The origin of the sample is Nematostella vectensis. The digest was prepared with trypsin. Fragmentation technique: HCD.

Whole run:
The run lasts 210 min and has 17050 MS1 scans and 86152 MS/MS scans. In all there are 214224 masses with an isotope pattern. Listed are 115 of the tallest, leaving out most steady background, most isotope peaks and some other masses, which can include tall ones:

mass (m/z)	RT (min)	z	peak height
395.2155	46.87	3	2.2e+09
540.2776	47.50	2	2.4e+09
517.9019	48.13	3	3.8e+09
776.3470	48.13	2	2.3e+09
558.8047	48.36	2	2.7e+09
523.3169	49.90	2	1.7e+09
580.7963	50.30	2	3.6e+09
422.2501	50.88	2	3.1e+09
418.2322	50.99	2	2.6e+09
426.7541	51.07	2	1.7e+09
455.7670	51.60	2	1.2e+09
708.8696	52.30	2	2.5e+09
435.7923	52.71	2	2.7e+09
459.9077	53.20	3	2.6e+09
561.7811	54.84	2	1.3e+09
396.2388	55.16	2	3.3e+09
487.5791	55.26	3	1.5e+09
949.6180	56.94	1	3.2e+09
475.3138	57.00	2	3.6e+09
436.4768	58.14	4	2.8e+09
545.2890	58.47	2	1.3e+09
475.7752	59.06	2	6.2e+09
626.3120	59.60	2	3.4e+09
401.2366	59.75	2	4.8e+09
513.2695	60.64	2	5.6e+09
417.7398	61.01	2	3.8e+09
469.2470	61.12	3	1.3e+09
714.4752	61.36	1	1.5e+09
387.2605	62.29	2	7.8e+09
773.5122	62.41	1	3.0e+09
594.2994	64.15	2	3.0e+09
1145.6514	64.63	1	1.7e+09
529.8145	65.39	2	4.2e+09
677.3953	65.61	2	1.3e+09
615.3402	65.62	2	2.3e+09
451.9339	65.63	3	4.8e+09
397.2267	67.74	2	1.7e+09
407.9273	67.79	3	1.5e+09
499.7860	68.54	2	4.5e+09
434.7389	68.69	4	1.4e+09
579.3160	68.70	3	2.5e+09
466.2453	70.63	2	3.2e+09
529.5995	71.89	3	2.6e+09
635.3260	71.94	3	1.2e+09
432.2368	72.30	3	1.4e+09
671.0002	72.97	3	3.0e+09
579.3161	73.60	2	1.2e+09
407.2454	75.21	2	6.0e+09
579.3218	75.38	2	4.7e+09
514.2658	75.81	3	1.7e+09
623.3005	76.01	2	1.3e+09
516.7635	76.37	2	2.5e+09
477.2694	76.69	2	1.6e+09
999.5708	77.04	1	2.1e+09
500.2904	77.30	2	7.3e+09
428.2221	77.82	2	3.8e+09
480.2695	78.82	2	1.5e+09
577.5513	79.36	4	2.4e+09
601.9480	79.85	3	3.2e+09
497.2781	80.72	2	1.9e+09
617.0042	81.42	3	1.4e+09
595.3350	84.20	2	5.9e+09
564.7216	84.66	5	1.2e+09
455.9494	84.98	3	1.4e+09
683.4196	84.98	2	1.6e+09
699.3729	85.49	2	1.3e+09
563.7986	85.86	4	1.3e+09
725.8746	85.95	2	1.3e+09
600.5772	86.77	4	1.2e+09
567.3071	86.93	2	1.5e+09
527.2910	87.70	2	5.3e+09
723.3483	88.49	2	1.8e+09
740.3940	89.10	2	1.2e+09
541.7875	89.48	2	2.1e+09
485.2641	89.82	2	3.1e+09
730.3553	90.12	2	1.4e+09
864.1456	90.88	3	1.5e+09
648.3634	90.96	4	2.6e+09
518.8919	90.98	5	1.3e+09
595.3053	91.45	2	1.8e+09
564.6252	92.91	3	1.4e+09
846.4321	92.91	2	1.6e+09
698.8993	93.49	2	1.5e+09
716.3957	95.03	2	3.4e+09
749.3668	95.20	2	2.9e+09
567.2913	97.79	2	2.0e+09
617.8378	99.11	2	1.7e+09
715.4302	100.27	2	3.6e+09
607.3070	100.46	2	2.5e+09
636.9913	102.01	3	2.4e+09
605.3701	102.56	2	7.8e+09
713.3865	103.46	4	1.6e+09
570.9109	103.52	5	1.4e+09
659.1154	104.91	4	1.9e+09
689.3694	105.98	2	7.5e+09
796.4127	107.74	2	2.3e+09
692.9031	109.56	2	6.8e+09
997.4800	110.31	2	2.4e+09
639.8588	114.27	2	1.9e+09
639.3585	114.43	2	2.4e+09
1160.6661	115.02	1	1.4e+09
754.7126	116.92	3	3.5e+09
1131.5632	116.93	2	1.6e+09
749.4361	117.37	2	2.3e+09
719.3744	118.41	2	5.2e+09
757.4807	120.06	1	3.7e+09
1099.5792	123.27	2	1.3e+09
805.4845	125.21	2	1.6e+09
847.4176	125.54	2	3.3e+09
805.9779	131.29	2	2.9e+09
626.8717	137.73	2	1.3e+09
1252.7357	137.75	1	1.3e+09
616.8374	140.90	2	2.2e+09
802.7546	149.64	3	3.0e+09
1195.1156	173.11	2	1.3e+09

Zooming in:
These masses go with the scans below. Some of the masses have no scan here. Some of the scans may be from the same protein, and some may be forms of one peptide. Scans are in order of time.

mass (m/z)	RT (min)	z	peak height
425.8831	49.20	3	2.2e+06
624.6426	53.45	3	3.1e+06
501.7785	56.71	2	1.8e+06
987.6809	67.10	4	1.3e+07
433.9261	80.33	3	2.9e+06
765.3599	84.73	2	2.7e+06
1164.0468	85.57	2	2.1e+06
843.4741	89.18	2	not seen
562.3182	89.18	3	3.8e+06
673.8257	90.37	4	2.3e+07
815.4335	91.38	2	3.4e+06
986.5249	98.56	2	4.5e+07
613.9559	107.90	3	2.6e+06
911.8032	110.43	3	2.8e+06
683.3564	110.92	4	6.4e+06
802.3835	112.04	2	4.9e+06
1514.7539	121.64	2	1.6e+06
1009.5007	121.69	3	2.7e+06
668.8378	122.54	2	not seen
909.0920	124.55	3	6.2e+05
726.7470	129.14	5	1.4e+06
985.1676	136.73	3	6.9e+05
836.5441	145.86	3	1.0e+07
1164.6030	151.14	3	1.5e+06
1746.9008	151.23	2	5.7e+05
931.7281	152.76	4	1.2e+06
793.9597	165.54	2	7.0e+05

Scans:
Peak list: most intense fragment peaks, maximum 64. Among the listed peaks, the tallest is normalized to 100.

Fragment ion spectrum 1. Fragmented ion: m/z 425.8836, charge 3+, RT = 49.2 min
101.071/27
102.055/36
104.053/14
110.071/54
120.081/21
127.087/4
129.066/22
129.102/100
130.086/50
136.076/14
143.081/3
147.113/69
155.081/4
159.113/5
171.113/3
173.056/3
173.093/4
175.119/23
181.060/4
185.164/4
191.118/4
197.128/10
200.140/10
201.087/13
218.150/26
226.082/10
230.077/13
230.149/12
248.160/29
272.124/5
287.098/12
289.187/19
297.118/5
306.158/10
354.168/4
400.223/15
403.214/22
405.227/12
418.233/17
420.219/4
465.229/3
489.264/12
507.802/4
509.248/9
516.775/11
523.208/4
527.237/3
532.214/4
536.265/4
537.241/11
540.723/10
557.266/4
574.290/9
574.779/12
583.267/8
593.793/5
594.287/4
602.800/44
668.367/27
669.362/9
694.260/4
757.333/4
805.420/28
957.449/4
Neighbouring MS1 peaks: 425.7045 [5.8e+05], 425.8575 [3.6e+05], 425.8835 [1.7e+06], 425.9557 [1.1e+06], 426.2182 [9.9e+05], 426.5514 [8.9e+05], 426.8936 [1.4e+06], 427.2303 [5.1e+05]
Putative peptide: AGDNLHGYTVTK
Probability: 0.99
Peaks accounted for: 147.11 is y1, 248.16 is y2, 668.37 is y6, 805.42 is y7, 403.21 is y7^2+, 516.78 is y9^2+, 574.29 is y10^2+, 602.80 is y11^2+, 129.07 is b2, 129.10 is y1-H2O, 130.09 is y1-NH3, 230.15 is y2-H2O, 593.79 is y11-H2O^2+, 594.29 is y11-NH3^2+, 226.08 is b3-H2O, 101.07 is a2, 173.06 is int GD, 230.08 is int DN, 287.10 is int GDN, 110.07 is Imm-H, 136.08 is Imm-Y

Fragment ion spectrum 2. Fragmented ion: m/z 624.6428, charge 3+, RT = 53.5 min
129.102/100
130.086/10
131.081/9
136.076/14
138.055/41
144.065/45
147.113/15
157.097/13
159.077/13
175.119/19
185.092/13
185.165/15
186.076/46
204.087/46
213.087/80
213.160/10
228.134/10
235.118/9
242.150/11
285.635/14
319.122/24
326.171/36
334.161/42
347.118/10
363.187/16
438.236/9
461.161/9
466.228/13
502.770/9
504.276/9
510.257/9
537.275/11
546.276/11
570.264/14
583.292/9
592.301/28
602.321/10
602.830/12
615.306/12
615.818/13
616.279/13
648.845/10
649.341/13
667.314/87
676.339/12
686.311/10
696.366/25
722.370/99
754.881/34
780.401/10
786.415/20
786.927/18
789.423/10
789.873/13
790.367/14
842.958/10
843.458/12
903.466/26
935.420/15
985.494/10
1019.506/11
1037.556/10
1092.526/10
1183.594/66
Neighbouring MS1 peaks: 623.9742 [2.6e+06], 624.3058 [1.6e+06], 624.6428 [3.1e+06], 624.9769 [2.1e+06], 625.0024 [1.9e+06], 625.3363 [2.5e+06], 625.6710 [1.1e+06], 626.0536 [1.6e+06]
Putative peptide: FDKLQTETEIPHEER
Probability: 0.90
Peaks accounted for: 175.12 is y1, 570.26 is y4, 285.64 is y4^2+, 667.31 is y5, 334.16 is y5^2+, 780.40 is y6, 537.28 is y13^3+, 504.28 is b4, 1092.53 is b9, 615.31 is b5-NH3

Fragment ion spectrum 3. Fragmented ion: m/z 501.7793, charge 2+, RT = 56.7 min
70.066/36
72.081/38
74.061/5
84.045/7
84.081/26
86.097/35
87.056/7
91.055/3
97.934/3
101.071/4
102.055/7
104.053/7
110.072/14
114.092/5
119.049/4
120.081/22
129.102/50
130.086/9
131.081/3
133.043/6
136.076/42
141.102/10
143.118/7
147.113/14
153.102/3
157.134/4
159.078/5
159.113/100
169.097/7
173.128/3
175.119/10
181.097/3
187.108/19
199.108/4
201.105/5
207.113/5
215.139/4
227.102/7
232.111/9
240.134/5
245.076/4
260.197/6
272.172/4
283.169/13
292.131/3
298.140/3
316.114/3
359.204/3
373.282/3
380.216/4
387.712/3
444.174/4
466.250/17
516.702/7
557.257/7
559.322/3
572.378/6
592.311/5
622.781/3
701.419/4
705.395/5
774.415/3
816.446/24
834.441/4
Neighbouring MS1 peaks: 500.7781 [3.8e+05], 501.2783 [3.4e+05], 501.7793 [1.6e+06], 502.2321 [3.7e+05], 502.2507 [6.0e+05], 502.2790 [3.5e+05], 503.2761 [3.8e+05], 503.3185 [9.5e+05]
Putative peptide: SVDEAQLIK
Probability: 0.99
Peaks accounted for: 147.11 is y1, 260.20 is y2, 373.28 is y3, 572.38 is y5, 701.42 is y6, 816.45 is y7, 187.11 is b2, 129.10 is y1-H2O, 130.09 is y1-NH3, 169.10 is b2-H2O, 159.11 is a2, 316.11 is int DEA, 444.17 is int DEAQ, 72.08 is Imm-V, 84.05 is Imm-E-H2O, 84.08 is Imm-K-NH3, 86.10 is Imm-L/I, 101.07 is Imm-Q, 102.06 is Imm-E

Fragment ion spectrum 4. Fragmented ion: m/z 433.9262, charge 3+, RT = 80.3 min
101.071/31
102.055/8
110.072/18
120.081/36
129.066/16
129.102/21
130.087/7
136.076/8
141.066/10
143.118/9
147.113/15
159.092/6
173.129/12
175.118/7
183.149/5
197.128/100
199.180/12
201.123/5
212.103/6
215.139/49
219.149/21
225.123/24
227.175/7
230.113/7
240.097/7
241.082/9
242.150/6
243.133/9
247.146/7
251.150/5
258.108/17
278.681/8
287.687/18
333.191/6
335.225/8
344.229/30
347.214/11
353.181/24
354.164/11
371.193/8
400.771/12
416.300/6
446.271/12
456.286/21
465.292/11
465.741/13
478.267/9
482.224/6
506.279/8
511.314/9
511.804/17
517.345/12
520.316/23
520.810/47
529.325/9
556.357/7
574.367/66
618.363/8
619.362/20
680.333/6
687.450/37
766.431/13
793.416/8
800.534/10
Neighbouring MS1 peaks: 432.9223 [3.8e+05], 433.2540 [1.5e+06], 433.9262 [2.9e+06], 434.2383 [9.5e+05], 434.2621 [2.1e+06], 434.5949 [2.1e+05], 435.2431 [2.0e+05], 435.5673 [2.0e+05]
Putative peptide: no peptide assigned

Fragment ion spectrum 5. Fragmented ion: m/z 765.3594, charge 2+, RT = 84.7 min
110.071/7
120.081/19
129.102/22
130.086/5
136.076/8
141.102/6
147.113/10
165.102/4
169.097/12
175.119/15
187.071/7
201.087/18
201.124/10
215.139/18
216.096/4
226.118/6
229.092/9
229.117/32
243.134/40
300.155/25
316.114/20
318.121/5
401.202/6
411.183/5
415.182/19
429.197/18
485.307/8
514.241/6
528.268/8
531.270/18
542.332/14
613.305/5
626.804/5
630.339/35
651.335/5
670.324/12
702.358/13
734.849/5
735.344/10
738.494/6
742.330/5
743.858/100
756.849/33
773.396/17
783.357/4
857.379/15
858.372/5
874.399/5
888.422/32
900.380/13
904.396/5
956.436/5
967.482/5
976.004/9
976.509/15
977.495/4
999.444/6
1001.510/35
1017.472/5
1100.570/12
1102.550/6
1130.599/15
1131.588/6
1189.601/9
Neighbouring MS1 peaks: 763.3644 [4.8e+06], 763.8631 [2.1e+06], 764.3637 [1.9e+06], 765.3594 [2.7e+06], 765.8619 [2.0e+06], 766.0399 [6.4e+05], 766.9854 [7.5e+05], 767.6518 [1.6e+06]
Putative peptide: not identified
Seems to contain ions of: IDAEVLDAC[Carbamidomethyl]GPQLK, charge 2, m/z 764.89; its peaks: 147.11 is y1, 229.12 is b2, 300.16 is b3, 429.20 is b4, 485.31 is y4, 528.27 is b5, 542.33 is y5, 702.36 is y6, 773.40 is y7, 888.42 is y8, 1001.51 is y9, 1100.57 is y10

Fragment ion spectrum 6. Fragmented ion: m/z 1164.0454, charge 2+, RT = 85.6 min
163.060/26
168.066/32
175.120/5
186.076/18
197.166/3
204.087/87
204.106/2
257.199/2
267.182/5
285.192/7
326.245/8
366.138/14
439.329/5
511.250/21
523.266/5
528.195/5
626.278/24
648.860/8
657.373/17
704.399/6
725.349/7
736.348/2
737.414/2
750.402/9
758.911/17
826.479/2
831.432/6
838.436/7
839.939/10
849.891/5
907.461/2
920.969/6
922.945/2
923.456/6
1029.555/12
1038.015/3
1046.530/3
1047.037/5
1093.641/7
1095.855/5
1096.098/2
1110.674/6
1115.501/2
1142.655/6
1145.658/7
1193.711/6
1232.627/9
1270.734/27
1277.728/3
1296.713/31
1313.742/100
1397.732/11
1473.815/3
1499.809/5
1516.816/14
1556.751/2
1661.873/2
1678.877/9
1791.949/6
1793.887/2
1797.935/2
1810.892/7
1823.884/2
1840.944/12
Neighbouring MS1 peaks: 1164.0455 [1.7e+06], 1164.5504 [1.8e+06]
Putative peptide: no peptide assigned

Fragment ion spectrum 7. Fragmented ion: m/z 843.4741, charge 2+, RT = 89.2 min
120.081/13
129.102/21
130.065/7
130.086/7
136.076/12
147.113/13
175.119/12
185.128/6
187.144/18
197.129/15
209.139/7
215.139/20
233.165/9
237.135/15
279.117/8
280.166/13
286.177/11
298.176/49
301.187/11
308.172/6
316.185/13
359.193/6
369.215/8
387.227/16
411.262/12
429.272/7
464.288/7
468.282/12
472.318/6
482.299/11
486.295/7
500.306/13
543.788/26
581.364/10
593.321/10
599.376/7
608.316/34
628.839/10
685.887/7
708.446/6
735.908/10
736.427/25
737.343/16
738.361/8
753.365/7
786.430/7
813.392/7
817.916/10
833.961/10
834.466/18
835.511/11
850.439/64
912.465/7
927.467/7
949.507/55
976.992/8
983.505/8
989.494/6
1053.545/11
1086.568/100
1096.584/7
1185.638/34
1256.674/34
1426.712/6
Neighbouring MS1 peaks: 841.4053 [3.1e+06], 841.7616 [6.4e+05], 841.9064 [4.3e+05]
Putative peptide: LTTIAVHVLEGTQFR selected as M+1
Probability: 0.99
Peaks accounted for: 175.12 is y1, 608.32 is y5, 850.44 is y7, 949.51 is y8, 1086.57 is y9, 543.79 is y9^2+, 1185.64 is y10, 593.32 is y10^2+, 1256.67 is y11, 628.84 is y11^2+, 735.91 is y13^2+, 786.43 is y14^2+, 215.14 is b2, 316.19 is b3, 429.27 is b4, 500.31 is b5, 599.38 is b6, 736.43 is b7, 835.51 is b8, 197.13 is b2-H2O, 298.18 is b3-H2O, 411.26 is b4-H2O, 482.30 is b5-H2O, 581.36 is b6-H2O, 187.14 is a2, 833.96 is prec-H2O^2+, 834.47 is prec-NH3^2+, 185.13 is int IA, 209.14 is int VH-CO, 237.14 is int VH, 286.18 is int TIA, 308.17 is int AVH, 120.08 is Imm-F

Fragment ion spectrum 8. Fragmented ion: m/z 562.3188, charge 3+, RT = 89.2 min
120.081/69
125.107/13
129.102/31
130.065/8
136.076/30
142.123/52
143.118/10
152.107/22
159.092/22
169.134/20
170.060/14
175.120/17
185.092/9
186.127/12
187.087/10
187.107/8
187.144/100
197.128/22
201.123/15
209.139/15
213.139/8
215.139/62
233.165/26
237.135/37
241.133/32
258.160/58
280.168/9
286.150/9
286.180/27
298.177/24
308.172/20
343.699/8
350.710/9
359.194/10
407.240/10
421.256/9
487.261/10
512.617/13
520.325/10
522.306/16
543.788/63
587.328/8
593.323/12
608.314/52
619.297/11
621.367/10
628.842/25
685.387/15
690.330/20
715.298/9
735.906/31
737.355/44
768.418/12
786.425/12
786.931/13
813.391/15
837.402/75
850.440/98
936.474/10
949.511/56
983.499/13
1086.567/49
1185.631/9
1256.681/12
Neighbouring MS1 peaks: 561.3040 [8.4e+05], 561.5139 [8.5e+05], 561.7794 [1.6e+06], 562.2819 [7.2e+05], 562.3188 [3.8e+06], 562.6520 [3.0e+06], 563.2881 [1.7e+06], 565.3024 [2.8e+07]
Putative peptide: LTTIAVHVLEGTQFR
Probability: 0.99
Peaks accounted for: 175.12 is y1, 608.31 is y5, 737.36 is y6, 850.44 is y7, 949.51 is y8, 1086.57 is y9, 543.79 is y9^2+, 1185.63 is y10, 593.32 is y10^2+, 1256.68 is y11, 628.84 is y11^2+, 685.39 is y12^2+, 735.91 is y13^2+, 786.43 is y14^2+, 215.14 is b2, 197.13 is b2-H2O, 298.18 is b3-H2O, 187.14 is a2, 209.14 is int VH-CO, 237.14 is int VH, 308.17 is int AVH, 407.24 is int AVHV, 421.26 is int IAVH, 120.08 is Imm-F, 786.93 is y14^2+ 13C

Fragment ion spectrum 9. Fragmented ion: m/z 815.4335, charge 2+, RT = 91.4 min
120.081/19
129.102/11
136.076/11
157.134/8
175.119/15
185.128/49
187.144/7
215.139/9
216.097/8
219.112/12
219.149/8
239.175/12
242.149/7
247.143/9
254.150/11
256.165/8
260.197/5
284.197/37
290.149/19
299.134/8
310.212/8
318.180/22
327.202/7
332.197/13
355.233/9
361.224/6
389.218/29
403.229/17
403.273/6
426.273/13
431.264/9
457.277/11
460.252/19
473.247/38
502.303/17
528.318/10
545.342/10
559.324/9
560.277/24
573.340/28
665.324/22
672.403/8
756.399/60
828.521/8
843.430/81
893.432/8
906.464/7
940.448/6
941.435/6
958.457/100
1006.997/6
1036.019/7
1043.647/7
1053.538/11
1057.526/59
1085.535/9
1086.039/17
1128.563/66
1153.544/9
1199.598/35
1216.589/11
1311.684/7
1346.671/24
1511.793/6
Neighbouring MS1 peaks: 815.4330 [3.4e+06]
Putative peptide: LAVFAAVDSPVSPSNR
Probability: 0.99
Peaks accounted for: 175.12 is y1, 473.25 is y4, 560.28 is y5, 756.40 is y7, 843.43 is y8, 958.46 is y9, 1057.53 is y10, 1128.56 is y11, 1199.60 is y12, 1346.67 is y13, 185.13 is b2, 284.20 is b3, 431.26 is b4, 502.30 is b5, 573.34 is b6, 672.40 is b7, 940.45 is y9-H2O, 941.44 is y9-NH3, 665.32 is y13-NH3^2+, 157.13 is a2, 403.27 is a4, 545.34 is a6, 219.11 is int FA, 219.15 is int VF-CO, 242.15 is int AAV, 247.14 is int VF, 290.15 is int FAA, 299.13 is int PSN, 318.18 is int AVF, 389.22 is int AVFA, 120.08 is Imm-F

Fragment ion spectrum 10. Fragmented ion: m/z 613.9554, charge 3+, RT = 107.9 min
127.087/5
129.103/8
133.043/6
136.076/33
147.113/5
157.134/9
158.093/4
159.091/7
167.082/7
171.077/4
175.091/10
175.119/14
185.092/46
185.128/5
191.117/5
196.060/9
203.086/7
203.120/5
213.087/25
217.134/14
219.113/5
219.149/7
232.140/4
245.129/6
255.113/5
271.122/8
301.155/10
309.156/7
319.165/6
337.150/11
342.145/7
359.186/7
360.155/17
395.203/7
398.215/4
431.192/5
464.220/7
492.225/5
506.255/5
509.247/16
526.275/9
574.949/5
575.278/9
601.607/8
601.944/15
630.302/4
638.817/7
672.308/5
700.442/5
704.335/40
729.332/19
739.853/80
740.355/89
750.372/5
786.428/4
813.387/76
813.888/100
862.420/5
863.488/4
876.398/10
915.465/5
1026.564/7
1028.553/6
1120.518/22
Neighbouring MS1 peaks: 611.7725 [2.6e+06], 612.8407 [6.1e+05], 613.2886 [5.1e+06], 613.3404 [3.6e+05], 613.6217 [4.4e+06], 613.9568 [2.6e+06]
Putative peptide: unassigned

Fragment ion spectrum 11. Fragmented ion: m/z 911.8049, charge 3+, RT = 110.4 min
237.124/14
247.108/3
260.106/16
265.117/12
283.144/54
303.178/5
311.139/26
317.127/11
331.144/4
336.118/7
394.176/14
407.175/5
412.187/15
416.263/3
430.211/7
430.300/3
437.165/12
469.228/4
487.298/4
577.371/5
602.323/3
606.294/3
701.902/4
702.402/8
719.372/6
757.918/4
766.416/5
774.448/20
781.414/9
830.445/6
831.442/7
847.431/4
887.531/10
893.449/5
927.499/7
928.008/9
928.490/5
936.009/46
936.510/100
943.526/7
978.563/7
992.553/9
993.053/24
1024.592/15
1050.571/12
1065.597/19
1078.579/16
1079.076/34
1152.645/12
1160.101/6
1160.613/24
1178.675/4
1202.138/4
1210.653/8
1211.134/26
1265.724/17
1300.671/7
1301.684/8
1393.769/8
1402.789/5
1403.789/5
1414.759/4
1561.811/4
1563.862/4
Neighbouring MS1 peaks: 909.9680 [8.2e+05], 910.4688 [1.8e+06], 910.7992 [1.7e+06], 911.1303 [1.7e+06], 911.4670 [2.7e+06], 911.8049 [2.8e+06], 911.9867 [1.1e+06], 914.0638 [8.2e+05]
Putative peptide: FYTYGDIPLEEHLQHISSLALQR selected as M+3
Probability: 0.99
Peaks accounted for: 303.18 is y2, 416.26 is y3, 487.30 is y4, 774.45 is y7, 887.53 is y8, 1024.59 is y9, 1152.65 is y10, 1265.72 is y11, 1402.79 is y12, 701.90 is y12^2+, 766.42 is y13^2+, 936.01 is y16^2+, 992.55 is y17^2+, 1078.58 is y19^2+, 1160.10 is y20^2+, 311.14 is b2, 412.19 is b3, 927.50 is y16-NH3^2+, 394.18 is b3-H2O, 283.14 is a2, 336.12 is int YGD, 437.17 is int TYGD, 469.23 is int PLEE, 719.37 is int PLEEHL, 702.40 is y12^2+ 13C, 928.01 is y16-NH3^2+ 13C, 936.51 is y16^2+ 13C, 993.05 is y17^2+ 13C, 1079.08 is y19^2+ 13C, 1403.79 is y12 13C

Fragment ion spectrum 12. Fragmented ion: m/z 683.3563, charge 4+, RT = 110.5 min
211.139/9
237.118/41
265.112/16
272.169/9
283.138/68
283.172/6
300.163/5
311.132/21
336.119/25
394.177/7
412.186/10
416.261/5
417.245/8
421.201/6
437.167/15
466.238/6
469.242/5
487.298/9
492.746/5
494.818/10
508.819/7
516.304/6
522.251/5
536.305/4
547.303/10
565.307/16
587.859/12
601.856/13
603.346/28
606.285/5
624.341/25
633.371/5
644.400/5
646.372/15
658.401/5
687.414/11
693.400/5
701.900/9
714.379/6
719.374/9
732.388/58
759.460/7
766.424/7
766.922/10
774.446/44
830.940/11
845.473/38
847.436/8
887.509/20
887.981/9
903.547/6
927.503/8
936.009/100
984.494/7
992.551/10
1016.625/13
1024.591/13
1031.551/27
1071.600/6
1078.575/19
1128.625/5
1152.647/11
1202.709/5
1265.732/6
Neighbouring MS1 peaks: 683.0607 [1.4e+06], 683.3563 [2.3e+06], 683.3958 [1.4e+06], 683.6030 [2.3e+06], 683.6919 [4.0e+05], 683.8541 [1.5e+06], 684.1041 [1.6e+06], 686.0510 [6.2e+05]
Putative peptide: FYTYGDIPLEEHLQHISSLALQR
Probability: 0.90
Peaks accounted for: 416.26 is y3, 487.30 is y4, 687.41 is y6, 774.45 is y7, 1024.59 is y9, 1152.65 is y10, 1265.73 is y11, 633.37 is y11^2+, 701.90 is y12^2+, 766.42 is y13^2+, 830.94 is y14^2+, 936.01 is y16^2+, 624.34 is y16^3+, 992.55 is y17^2+, 1078.58 is y19^2+, 412.19 is b3, 927.50 is y16-NH3^2+, 394.18 is b3-H2O, 336.12 is int YGD, 437.17 is int TYGD, 466.24 is int QHIS, 606.29 is int PLEEH, 719.37 is int PLEEHL, 766.92 is y13^2+ 13C

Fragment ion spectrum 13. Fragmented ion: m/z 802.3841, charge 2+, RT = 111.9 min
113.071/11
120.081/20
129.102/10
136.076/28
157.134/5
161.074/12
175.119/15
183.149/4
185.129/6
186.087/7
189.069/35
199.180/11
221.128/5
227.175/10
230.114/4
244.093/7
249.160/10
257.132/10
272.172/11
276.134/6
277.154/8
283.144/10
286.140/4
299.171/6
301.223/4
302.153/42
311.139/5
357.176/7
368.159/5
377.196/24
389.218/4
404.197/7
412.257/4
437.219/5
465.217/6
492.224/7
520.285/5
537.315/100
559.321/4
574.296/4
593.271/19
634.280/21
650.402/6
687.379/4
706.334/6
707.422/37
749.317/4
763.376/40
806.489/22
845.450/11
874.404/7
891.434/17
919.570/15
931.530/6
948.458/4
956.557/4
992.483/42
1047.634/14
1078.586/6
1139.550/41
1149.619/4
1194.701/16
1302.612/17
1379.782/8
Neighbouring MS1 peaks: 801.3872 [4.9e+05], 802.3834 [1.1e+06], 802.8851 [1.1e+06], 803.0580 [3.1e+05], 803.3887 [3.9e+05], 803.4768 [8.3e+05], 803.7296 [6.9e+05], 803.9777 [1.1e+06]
Putative peptide: GMLYFTQGITDAMR
Probability: 0.99
Peaks accounted for: 175.12 is y1, 377.20 is y3, 492.22 is y4, 593.27 is y5, 763.38 is y7, 891.43 is y8, 992.48 is y9, 1139.55 is y10, 1302.61 is y11, 189.07 is b2, 302.15 is b3, 465.22 is b4, 874.40 is y8-NH3, 437.22 is y8-H2O^2+, 161.07 is a2, 186.09 is int QG, 230.11 is int TQ, 249.16 is int LY-CO, 277.15 is int LY, 283.14 is int YF-CO, 299.17 is int QGI, 311.14 is int YF, 120.08 is Imm-F, 136.08 is Imm-Y

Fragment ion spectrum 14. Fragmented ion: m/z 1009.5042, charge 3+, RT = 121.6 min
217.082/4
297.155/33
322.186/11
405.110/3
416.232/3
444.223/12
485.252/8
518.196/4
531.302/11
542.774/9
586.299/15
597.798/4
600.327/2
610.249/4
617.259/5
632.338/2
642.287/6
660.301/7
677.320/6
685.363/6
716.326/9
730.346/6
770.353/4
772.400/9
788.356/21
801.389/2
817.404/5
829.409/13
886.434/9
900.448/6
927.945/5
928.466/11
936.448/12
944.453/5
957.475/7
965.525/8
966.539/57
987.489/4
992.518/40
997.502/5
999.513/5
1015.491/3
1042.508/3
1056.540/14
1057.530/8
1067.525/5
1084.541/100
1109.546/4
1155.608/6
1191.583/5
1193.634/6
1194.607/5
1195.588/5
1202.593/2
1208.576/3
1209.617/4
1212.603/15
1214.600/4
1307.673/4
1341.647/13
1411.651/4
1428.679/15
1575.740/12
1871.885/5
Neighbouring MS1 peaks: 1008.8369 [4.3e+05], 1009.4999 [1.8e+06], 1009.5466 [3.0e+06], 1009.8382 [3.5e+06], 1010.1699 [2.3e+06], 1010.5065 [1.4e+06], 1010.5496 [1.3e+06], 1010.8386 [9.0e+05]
Putative peptide: VVLDEC[Carbamidomethyl]IVAGVPAQFSEQPTNSVTYFR
Probability: 0.99
Peaks accounted for: 322.19 is y2, 485.25 is y3, 586.30 is y4, 685.36 is y5, 772.40 is y6, 886.43 is y7, 987.49 is y8, 1084.54 is y9, 542.77 is y9^2+, 1212.60 is y10, 1341.65 is y11, 1428.68 is y12, 1575.74 is y13, 1871.89 is y16, 936.45 is y16^2+, 716.33 is b6, 829.41 is b7, 928.47 is b8, 999.51 is b9, 1056.54 is b10, 1155.61 is b11, 1067.53 is y9-NH3, 1195.59 is y10-NH3, 597.80 is y10-H2O^2+, 1411.65 is y12-NH3, 927.95 is y16-NH3^2+, 217.08 is int SE, 297.16 is int PAQ, 405.11 is int DEC[Carbamidomethyl], 444.22 is int PAQF, 660.30 is int PAQFSE

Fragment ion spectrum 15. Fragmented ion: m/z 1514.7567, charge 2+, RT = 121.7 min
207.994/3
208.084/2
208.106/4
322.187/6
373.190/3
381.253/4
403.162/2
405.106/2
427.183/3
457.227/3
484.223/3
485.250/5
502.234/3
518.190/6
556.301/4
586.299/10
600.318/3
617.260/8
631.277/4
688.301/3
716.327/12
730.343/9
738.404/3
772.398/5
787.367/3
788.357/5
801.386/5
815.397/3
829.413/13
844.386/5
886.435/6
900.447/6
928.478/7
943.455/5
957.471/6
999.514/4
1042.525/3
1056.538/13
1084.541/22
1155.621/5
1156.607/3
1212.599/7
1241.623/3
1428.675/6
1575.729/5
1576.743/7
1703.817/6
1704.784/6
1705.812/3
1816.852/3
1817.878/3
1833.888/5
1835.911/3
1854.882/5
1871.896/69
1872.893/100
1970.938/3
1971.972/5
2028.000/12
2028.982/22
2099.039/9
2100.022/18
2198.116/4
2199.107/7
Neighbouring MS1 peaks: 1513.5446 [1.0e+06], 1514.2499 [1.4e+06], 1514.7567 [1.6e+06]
Putative peptide: VVLDEC[Carbamidomethyl]IVAGVPAQFSEQPTNSVTYFR selected as M+2
Probability: 0.98
Peaks accounted for: 322.19 is y2, 485.25 is y3, 586.30 is y4, 772.40 is y6, 886.44 is y7, 1084.54 is y9, 1212.60 is y10, 1428.68 is y12, 1575.73 is y13, 1703.82 is y14, 1871.90 is y16, 1970.94 is y17, 2028.00 is y18, 2099.04 is y19, 2198.12 is y20, 556.30 is b5, 716.33 is b6, 829.41 is b7, 928.48 is b8, 999.51 is b9, 1056.54 is b10, 1155.62 is b11, 1854.88 is y16-NH3, 373.19 is int C[Carbamidomethyl]IV, 403.16 is int EC[Carbamidomethyl]I, 405.11 is int DEC[Carbamidomethyl], 457.23 is int VLDE, 502.23 is int EC[Carbamidomethyl]IV, 518.19 is int LDEC[Carbamidomethyl], 1576.74 is y13 13C, 1872.89 is y16 13C, 2199.11 is y20 13C

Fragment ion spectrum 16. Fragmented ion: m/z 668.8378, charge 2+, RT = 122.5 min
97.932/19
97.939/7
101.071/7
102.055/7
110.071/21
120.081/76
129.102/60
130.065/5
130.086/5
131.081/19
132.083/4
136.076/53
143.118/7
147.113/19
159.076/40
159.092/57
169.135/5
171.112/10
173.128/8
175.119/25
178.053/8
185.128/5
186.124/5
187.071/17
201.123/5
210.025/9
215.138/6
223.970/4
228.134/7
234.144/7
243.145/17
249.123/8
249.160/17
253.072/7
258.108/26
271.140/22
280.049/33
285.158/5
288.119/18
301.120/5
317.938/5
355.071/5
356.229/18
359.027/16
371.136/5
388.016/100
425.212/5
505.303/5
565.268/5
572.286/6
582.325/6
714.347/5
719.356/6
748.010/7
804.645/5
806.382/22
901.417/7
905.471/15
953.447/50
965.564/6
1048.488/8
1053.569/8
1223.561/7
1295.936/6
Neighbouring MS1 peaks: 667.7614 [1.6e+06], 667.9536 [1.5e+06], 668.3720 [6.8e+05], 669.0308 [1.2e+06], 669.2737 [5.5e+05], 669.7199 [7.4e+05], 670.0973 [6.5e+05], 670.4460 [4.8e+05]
Putative peptide: LGGGVFSFFSYR
Probability: 0.99
Peaks accounted for: 175.12 is y1, 425.21 is y3, 572.29 is y4, 719.36 is y5, 806.38 is y6, 953.45 is y7, 1223.56 is y11, 171.11 is b2, 228.13 is b3, 285.16 is b4, 143.12 is a2, 271.14 is int GGGV, 120.08 is Imm-F, 136.08 is Imm-Y

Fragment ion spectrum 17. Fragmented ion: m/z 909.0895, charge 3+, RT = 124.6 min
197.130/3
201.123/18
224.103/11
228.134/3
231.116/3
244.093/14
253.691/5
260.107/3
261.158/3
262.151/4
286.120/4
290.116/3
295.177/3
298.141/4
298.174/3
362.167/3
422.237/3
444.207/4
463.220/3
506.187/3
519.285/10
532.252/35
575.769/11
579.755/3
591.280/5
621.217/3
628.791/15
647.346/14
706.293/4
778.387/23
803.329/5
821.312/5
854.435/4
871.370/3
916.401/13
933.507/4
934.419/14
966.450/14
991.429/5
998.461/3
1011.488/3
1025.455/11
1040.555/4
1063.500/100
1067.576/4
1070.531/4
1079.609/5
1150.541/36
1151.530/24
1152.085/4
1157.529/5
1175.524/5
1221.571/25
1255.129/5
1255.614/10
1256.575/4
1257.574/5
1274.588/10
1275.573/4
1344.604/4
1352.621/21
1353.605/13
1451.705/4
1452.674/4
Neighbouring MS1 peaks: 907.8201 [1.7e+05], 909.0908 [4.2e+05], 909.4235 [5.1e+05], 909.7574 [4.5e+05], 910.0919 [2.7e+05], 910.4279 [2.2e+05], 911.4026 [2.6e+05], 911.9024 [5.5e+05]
Putative peptide: SIDQFDDIGPSVVMASPGMMQSGLSR
Probability: 0.99
Peaks accounted for: 262.15 is y2, 519.29 is y5, 647.35 is y6, 778.39 is y7, 966.45 is y9, 1063.50 is y10, 532.25 is y10^2+, 1150.54 is y11, 575.77 is y11^2+, 1221.57 is y12, 1352.62 is y13, 1451.71 is y14, 201.12 is b2, 444.21 is b4, 591.28 is b5, 706.29 is b6, 934.42 is b8, 991.43 is b9, 1175.52 is b11, 1274.59 is b12, 298.14 is b3-H2O, 803.33 is b7-H2O, 916.40 is b8-H2O, 1157.53 is b11-H2O, 1256.58 is b12-H2O, 1257.57 is b12-NH3, 231.12 is int VM, 244.09 is int DQ, 260.11 is int MQ, 286.12 is int PGM, 290.12 is int MAS, 506.19 is int DQFD

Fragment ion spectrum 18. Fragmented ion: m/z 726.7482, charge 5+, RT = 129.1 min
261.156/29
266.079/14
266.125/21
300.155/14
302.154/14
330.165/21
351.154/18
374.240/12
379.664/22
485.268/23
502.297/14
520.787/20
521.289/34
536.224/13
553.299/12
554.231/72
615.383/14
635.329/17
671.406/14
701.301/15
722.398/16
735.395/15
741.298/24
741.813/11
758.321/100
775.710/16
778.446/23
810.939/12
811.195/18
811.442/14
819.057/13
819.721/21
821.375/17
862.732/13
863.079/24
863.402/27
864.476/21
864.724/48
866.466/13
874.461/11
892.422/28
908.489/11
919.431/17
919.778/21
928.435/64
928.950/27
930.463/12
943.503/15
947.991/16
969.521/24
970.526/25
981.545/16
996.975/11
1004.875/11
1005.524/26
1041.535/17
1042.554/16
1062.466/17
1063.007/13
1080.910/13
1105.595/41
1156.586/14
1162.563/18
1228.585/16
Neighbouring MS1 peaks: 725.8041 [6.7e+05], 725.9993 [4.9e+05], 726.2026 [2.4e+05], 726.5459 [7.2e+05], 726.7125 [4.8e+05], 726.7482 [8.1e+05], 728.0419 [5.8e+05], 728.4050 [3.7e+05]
Putative peptide: HQSSNFGLGLMMSLMHPWTHGGDPTEYLQINK selected as M+3
Probability: 0.99
Peaks accounted for: 261.16 is y2, 374.24 is y3, 502.30 is y4, 615.38 is y5, 778.45 is y6, 1105.60 is y9, 553.30 is y9^2+, 996.98 is y17^2+, 1162.56 is y20^2+, 819.06 is y21^3+, 862.73 is y22^3+, 919.43 is y24^3+, 266.13 is b2, 554.23 is b5, 701.30 is b6, 351.15 is b6^2+, 758.32 is b7, 379.66 is b7^2+, 928.44 is b9, 485.27 is y4-NH3, 536.22 is b5-H2O, 741.30 is b7-NH3, 302.15 is int GLM

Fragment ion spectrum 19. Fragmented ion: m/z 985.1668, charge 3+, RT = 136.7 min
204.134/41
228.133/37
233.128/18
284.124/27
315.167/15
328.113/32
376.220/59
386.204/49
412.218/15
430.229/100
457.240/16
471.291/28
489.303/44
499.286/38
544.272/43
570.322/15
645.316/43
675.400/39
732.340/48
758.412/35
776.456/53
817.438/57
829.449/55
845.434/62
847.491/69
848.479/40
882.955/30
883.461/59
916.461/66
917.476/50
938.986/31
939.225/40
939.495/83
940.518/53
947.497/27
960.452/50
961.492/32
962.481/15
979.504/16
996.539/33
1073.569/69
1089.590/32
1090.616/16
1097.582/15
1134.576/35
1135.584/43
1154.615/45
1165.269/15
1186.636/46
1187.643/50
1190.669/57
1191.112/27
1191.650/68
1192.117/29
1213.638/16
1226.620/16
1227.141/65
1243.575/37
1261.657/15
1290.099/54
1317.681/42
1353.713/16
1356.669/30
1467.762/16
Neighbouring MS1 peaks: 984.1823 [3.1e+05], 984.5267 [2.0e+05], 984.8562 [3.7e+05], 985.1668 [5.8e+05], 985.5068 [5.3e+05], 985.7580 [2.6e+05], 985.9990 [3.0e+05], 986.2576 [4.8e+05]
Putative peptide: GFNYHLIAPDDLQNYTELATSVLTQK selected as M+2
Probability: 0.98
Peaks accounted for: 376.22 is y3, 489.30 is y4, 675.40 is y6, 776.46 is y7, 847.49 is y8, 1190.67 is y11, 1353.71 is y12, 1467.76 is y13, 732.34 is b6, 845.43 is b7, 916.46 is b8, 1243.58 is b11, 1356.67 is b12, 471.29 is y4-H2O, 961.49 is y17-NH3^2+, 1226.62 is y22-H2O^2+, 1227.14 is y22-NH3^2+, 817.44 is a7, 284.12 is int APD, 328.11 is int PDD

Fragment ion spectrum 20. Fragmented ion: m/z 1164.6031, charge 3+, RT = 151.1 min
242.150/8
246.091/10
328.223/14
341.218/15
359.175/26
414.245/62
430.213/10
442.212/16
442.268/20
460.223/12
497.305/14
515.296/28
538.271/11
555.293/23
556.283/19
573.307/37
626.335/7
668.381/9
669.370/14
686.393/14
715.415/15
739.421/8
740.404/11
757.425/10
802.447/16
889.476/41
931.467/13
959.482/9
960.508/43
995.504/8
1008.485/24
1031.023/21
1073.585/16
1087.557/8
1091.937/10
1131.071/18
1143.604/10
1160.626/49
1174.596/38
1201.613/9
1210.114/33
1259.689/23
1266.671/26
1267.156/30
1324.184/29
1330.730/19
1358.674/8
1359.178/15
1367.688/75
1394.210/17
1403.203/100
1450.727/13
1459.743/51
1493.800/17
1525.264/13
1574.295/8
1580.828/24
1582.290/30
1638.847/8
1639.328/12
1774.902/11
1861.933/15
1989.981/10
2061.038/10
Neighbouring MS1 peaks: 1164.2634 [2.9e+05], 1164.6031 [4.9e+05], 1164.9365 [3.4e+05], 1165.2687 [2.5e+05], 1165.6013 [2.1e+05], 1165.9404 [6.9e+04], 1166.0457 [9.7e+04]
Putative peptide: TLINMLASDLASSIAQSGHSYAVSLASSSLTPAAR selected as M+1
Probability: 0.99
Peaks accounted for: 414.25 is y4, 515.30 is y5, 715.42 is y7, 802.45 is y8, 889.48 is y9, 960.51 is y10, 1073.59 is y11, 1160.63 is y12, 1259.69 is y13, 1330.73 is y14, 1493.80 is y15, 1580.83 is y16, 1774.90 is y18, 1861.93 is y19, 931.47 is y19^2+, 1989.98 is y20, 995.50 is y20^2+, 2061.04 is y21, 1031.02 is y21^2+, 1087.56 is y22^2+, 1131.07 is y23^2+, 1174.60 is y24^2+, 1210.11 is y25^2+, 1266.67 is y26^2+, 1324.18 is y27^2+, 1367.69 is y28^2+, 1403.20 is y29^2+, 1459.74 is y30^2+, 1525.26 is y31^2+, 1582.29 is y32^2+, 1638.85 is y33^2+, 328.22 is b3, 442.27 is b4, 573.31 is b5, 686.39 is b6, 757.43 is b7, 959.48 is b9, 1143.60 is b11, 1201.61 is y25-NH3^2+, 1358.67 is y28-H2O^2+, 1359.18 is y28-NH3^2+, 1394.21 is y29-H2O^2+, 1450.73 is y30-H2O^2+, 555.29 is b5-H2O, 556.28 is b5-NH3, 668.38 is b6-H2O, 669.37 is b6-NH3, 739.42 is b7-H2O, 740.40 is b7-NH3, 246.09 is int NM, 341.22 is int LIN, 359.18 is int INM, 430.21 is int NMLA

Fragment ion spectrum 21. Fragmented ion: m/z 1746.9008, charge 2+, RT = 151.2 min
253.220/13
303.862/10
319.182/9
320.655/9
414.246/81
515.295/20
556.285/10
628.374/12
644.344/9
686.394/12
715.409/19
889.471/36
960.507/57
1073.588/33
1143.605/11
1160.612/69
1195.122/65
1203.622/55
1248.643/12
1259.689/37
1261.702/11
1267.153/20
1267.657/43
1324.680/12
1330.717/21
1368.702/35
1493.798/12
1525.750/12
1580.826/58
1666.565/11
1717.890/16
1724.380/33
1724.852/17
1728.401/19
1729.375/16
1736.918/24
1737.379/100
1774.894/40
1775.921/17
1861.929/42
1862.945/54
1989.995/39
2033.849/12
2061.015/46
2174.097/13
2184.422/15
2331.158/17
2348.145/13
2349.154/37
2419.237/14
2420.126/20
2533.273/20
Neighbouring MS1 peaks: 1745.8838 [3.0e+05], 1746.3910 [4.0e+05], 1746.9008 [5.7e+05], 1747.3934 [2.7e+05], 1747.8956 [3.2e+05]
Putative peptide: TLINMLASDLASSIAQSGHSYAVSLASSSLTPAAR selected as M+2
Probability: 0.95
Peaks accounted for: 414.25 is y4, 515.30 is y5, 628.37 is y6, 715.41 is y7, 889.47 is y9, 960.51 is y10, 1073.59 is y11, 1160.61 is y12, 1259.69 is y13, 1330.72 is y14, 1493.80 is y15, 1580.83 is y16, 1717.89 is y17, 1774.89 is y18, 1861.93 is y19, 1990.00 is y20, 2061.02 is y21, 2174.10 is y22, 2348.15 is y24, 2419.24 is y25, 686.39 is b6, 1143.61 is b11, 2331.16 is b23, 556.29 is b5-NH3, 1736.92 is prec-H2O^2+, 1737.38 is prec-NH3^2+, 1862.95 is y19 13C, 2349.15 is y24 13C

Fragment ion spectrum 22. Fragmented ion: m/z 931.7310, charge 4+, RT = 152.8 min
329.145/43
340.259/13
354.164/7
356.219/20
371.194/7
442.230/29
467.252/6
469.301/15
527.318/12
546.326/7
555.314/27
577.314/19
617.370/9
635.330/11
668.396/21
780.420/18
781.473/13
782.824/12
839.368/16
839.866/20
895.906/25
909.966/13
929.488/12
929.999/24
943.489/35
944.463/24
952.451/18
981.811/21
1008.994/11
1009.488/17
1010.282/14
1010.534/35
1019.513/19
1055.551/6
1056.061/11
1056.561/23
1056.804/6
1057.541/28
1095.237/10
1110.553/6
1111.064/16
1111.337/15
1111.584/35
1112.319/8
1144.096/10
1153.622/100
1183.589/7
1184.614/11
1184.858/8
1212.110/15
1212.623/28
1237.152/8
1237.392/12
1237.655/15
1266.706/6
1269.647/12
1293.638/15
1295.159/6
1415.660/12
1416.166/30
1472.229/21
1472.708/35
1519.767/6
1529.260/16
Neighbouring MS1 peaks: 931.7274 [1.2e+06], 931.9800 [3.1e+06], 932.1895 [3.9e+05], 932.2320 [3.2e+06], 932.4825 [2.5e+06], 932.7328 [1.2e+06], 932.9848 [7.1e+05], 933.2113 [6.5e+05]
Putative peptide: AQELLLILDEYWQNHPELHDIPIYYASQLAK
Probability: 0.99
Peaks accounted for: 546.33 is y5, 617.37 is y6, 780.42 is y7, 943.49 is y8, 1056.56 is y9, 1153.62 is y10, 577.31 is y10^2+, 1266.71 is y11, 929.49 is y16^2+, 1212.11 is y20^2+, 1293.64 is y21^2+, 1415.66 is y23^2+, 1472.23 is y24^2+, 981.81 is y24^3+, 1019.51 is y25^3+, 329.15 is b3, 442.23 is b4, 555.31 is b5, 668.40 is b6, 781.47 is b7, 1110.55 is y19-NH3^2+, 1519.77 is y25-H2O^2+, 527.32 is a5, 340.26 is int LLL, 356.22 is int ELL, 371.19 is int QEL, 469.30 is int ELLL, 1111.06 is y19-NH3^2+ 13C, 1416.17 is y23^2+ 13C

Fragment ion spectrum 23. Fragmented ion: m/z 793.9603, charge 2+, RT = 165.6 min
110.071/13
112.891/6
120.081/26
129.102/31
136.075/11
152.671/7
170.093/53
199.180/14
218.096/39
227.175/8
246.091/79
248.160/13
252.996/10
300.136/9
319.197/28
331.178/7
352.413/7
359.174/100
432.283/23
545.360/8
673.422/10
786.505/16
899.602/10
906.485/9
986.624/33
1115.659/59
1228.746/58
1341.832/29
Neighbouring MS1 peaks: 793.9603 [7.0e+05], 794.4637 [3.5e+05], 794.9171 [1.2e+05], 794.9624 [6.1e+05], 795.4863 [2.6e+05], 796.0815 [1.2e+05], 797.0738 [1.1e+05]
Putative peptide: NMLLESLLQLLATK
Probability: 0.99
Peaks accounted for: 248.16 is y2, 319.20 is y3, 432.28 is y4, 545.36 is y5, 673.42 is y6, 786.51 is y7, 986.62 is y9, 1115.66 is y10, 1228.75 is y11, 1341.83 is y12, 246.09 is b2, 359.17 is b3, 129.10 is y1-H2O, 218.10 is a2, 331.18 is a3, 199.18 is int LL-CO, 227.18 is int LL

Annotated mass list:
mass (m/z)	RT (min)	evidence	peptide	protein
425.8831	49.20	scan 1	AGDNLHGYTVTK	Presequence protease, mitochondrial (A7RPA0)
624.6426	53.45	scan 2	FDKLQTETEIPHEER	Presequence protease, mitochondrial (A7RPA0)
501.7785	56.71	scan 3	SVDEAQLIK	NIF system FeS cluster assembly NifU N-terminal domain-containing protein (A7SBZ9)
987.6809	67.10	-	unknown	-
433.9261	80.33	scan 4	unknown	-
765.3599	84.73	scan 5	unknown	-
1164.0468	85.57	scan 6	unknown	-
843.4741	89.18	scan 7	LTTIAVHVLEGTQFR selected as M+1	Presequence protease, mitochondrial (A7RPA0)
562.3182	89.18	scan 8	LTTIAVHVLEGTQFR	Presequence protease, mitochondrial (A7RPA0)
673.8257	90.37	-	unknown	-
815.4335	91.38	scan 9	LAVFAAVDSPVSPSNR	Presequence protease, mitochondrial (A7RPA0)
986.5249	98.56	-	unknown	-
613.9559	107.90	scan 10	unknown	-
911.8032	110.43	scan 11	FYTYGDIPLEEHLQHISSLALQR selected as M+3	Presequence protease, mitochondrial (A7RPA0)
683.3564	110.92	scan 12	FYTYGDIPLEEHLQHISSLALQR	Presequence protease, mitochondrial (A7RPA0)
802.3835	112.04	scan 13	GMLYFTQGITDAMR	Presequence protease, mitochondrial (A7RPA0)
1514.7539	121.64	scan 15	VVLDEC[Carbamidomethyl]IVAGVPAQFSEQPTNSVTYFR selected as M+2	Presequence protease, mitochondrial (A7RPA0)
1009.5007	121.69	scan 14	VVLDEC[Carbamidomethyl]IVAGVPAQFSEQPTNSVTYFR	Presequence protease, mitochondrial (A7RPA0)
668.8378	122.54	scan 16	LGGGVFSFFSYR	Presequence protease, mitochondrial (A7RPA0)
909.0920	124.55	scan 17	SIDQFDDIGPSVVMASPGMMQSGLSR	Cleavage and polyadenylation specificity factor subunit 3 (A7S9J6)
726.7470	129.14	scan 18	HQSSNFGLGLMMSLMHPWTHGGDPTEYLQINK selected as M+3	Presequence protease, mitochondrial (A7RPA0)
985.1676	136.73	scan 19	GFNYHLIAPDDLQNYTELATSVLTQK selected as M+2	Cleavage and polyadenylation specificity factor subunit 3 (A7S9J6)
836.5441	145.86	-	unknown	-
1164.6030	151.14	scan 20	TLINMLASDLASSIAQSGHSYAVSLASSSLTPAAR selected as M+1	Presequence protease, mitochondrial (A7RPA0)
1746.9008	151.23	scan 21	TLINMLASDLASSIAQSGHSYAVSLASSSLTPAAR selected as M+2	Presequence protease, mitochondrial (A7RPA0)
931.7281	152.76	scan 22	AQELLLILDEYWQNHPELHDIPIYYASQLAK	Cleavage and polyadenylation specificity factor subunit 3 (A7S9J6)
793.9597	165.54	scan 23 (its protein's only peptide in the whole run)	NMLLESLLQLLATK	Protein HGH1 homolog (A7T924) (rests on one peptide)

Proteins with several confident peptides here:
- Scans 1, 2, 7, 8, 9, 11, 12, 13, 14, 15, 16, 18, 20 and 21: 10 peptides of Presequence protease, mitochondrial (NEMVEDRAFT_v1g88690, A7RPA0). These scans cover residues 4-15, 227-264, 400-431, 534-560, 662-696, 726-740, 873-884 and 917-946 of its 1001 residues.
- Scans 17, 19 and 22: 3 peptides of Cleavage and polyadenylation specificity factor subunit 3 (NEMVEDRAFT_v1g243769, A7S9J6). These scans cover residues 255-285, 322-347 and 498-523 of its 688 residues.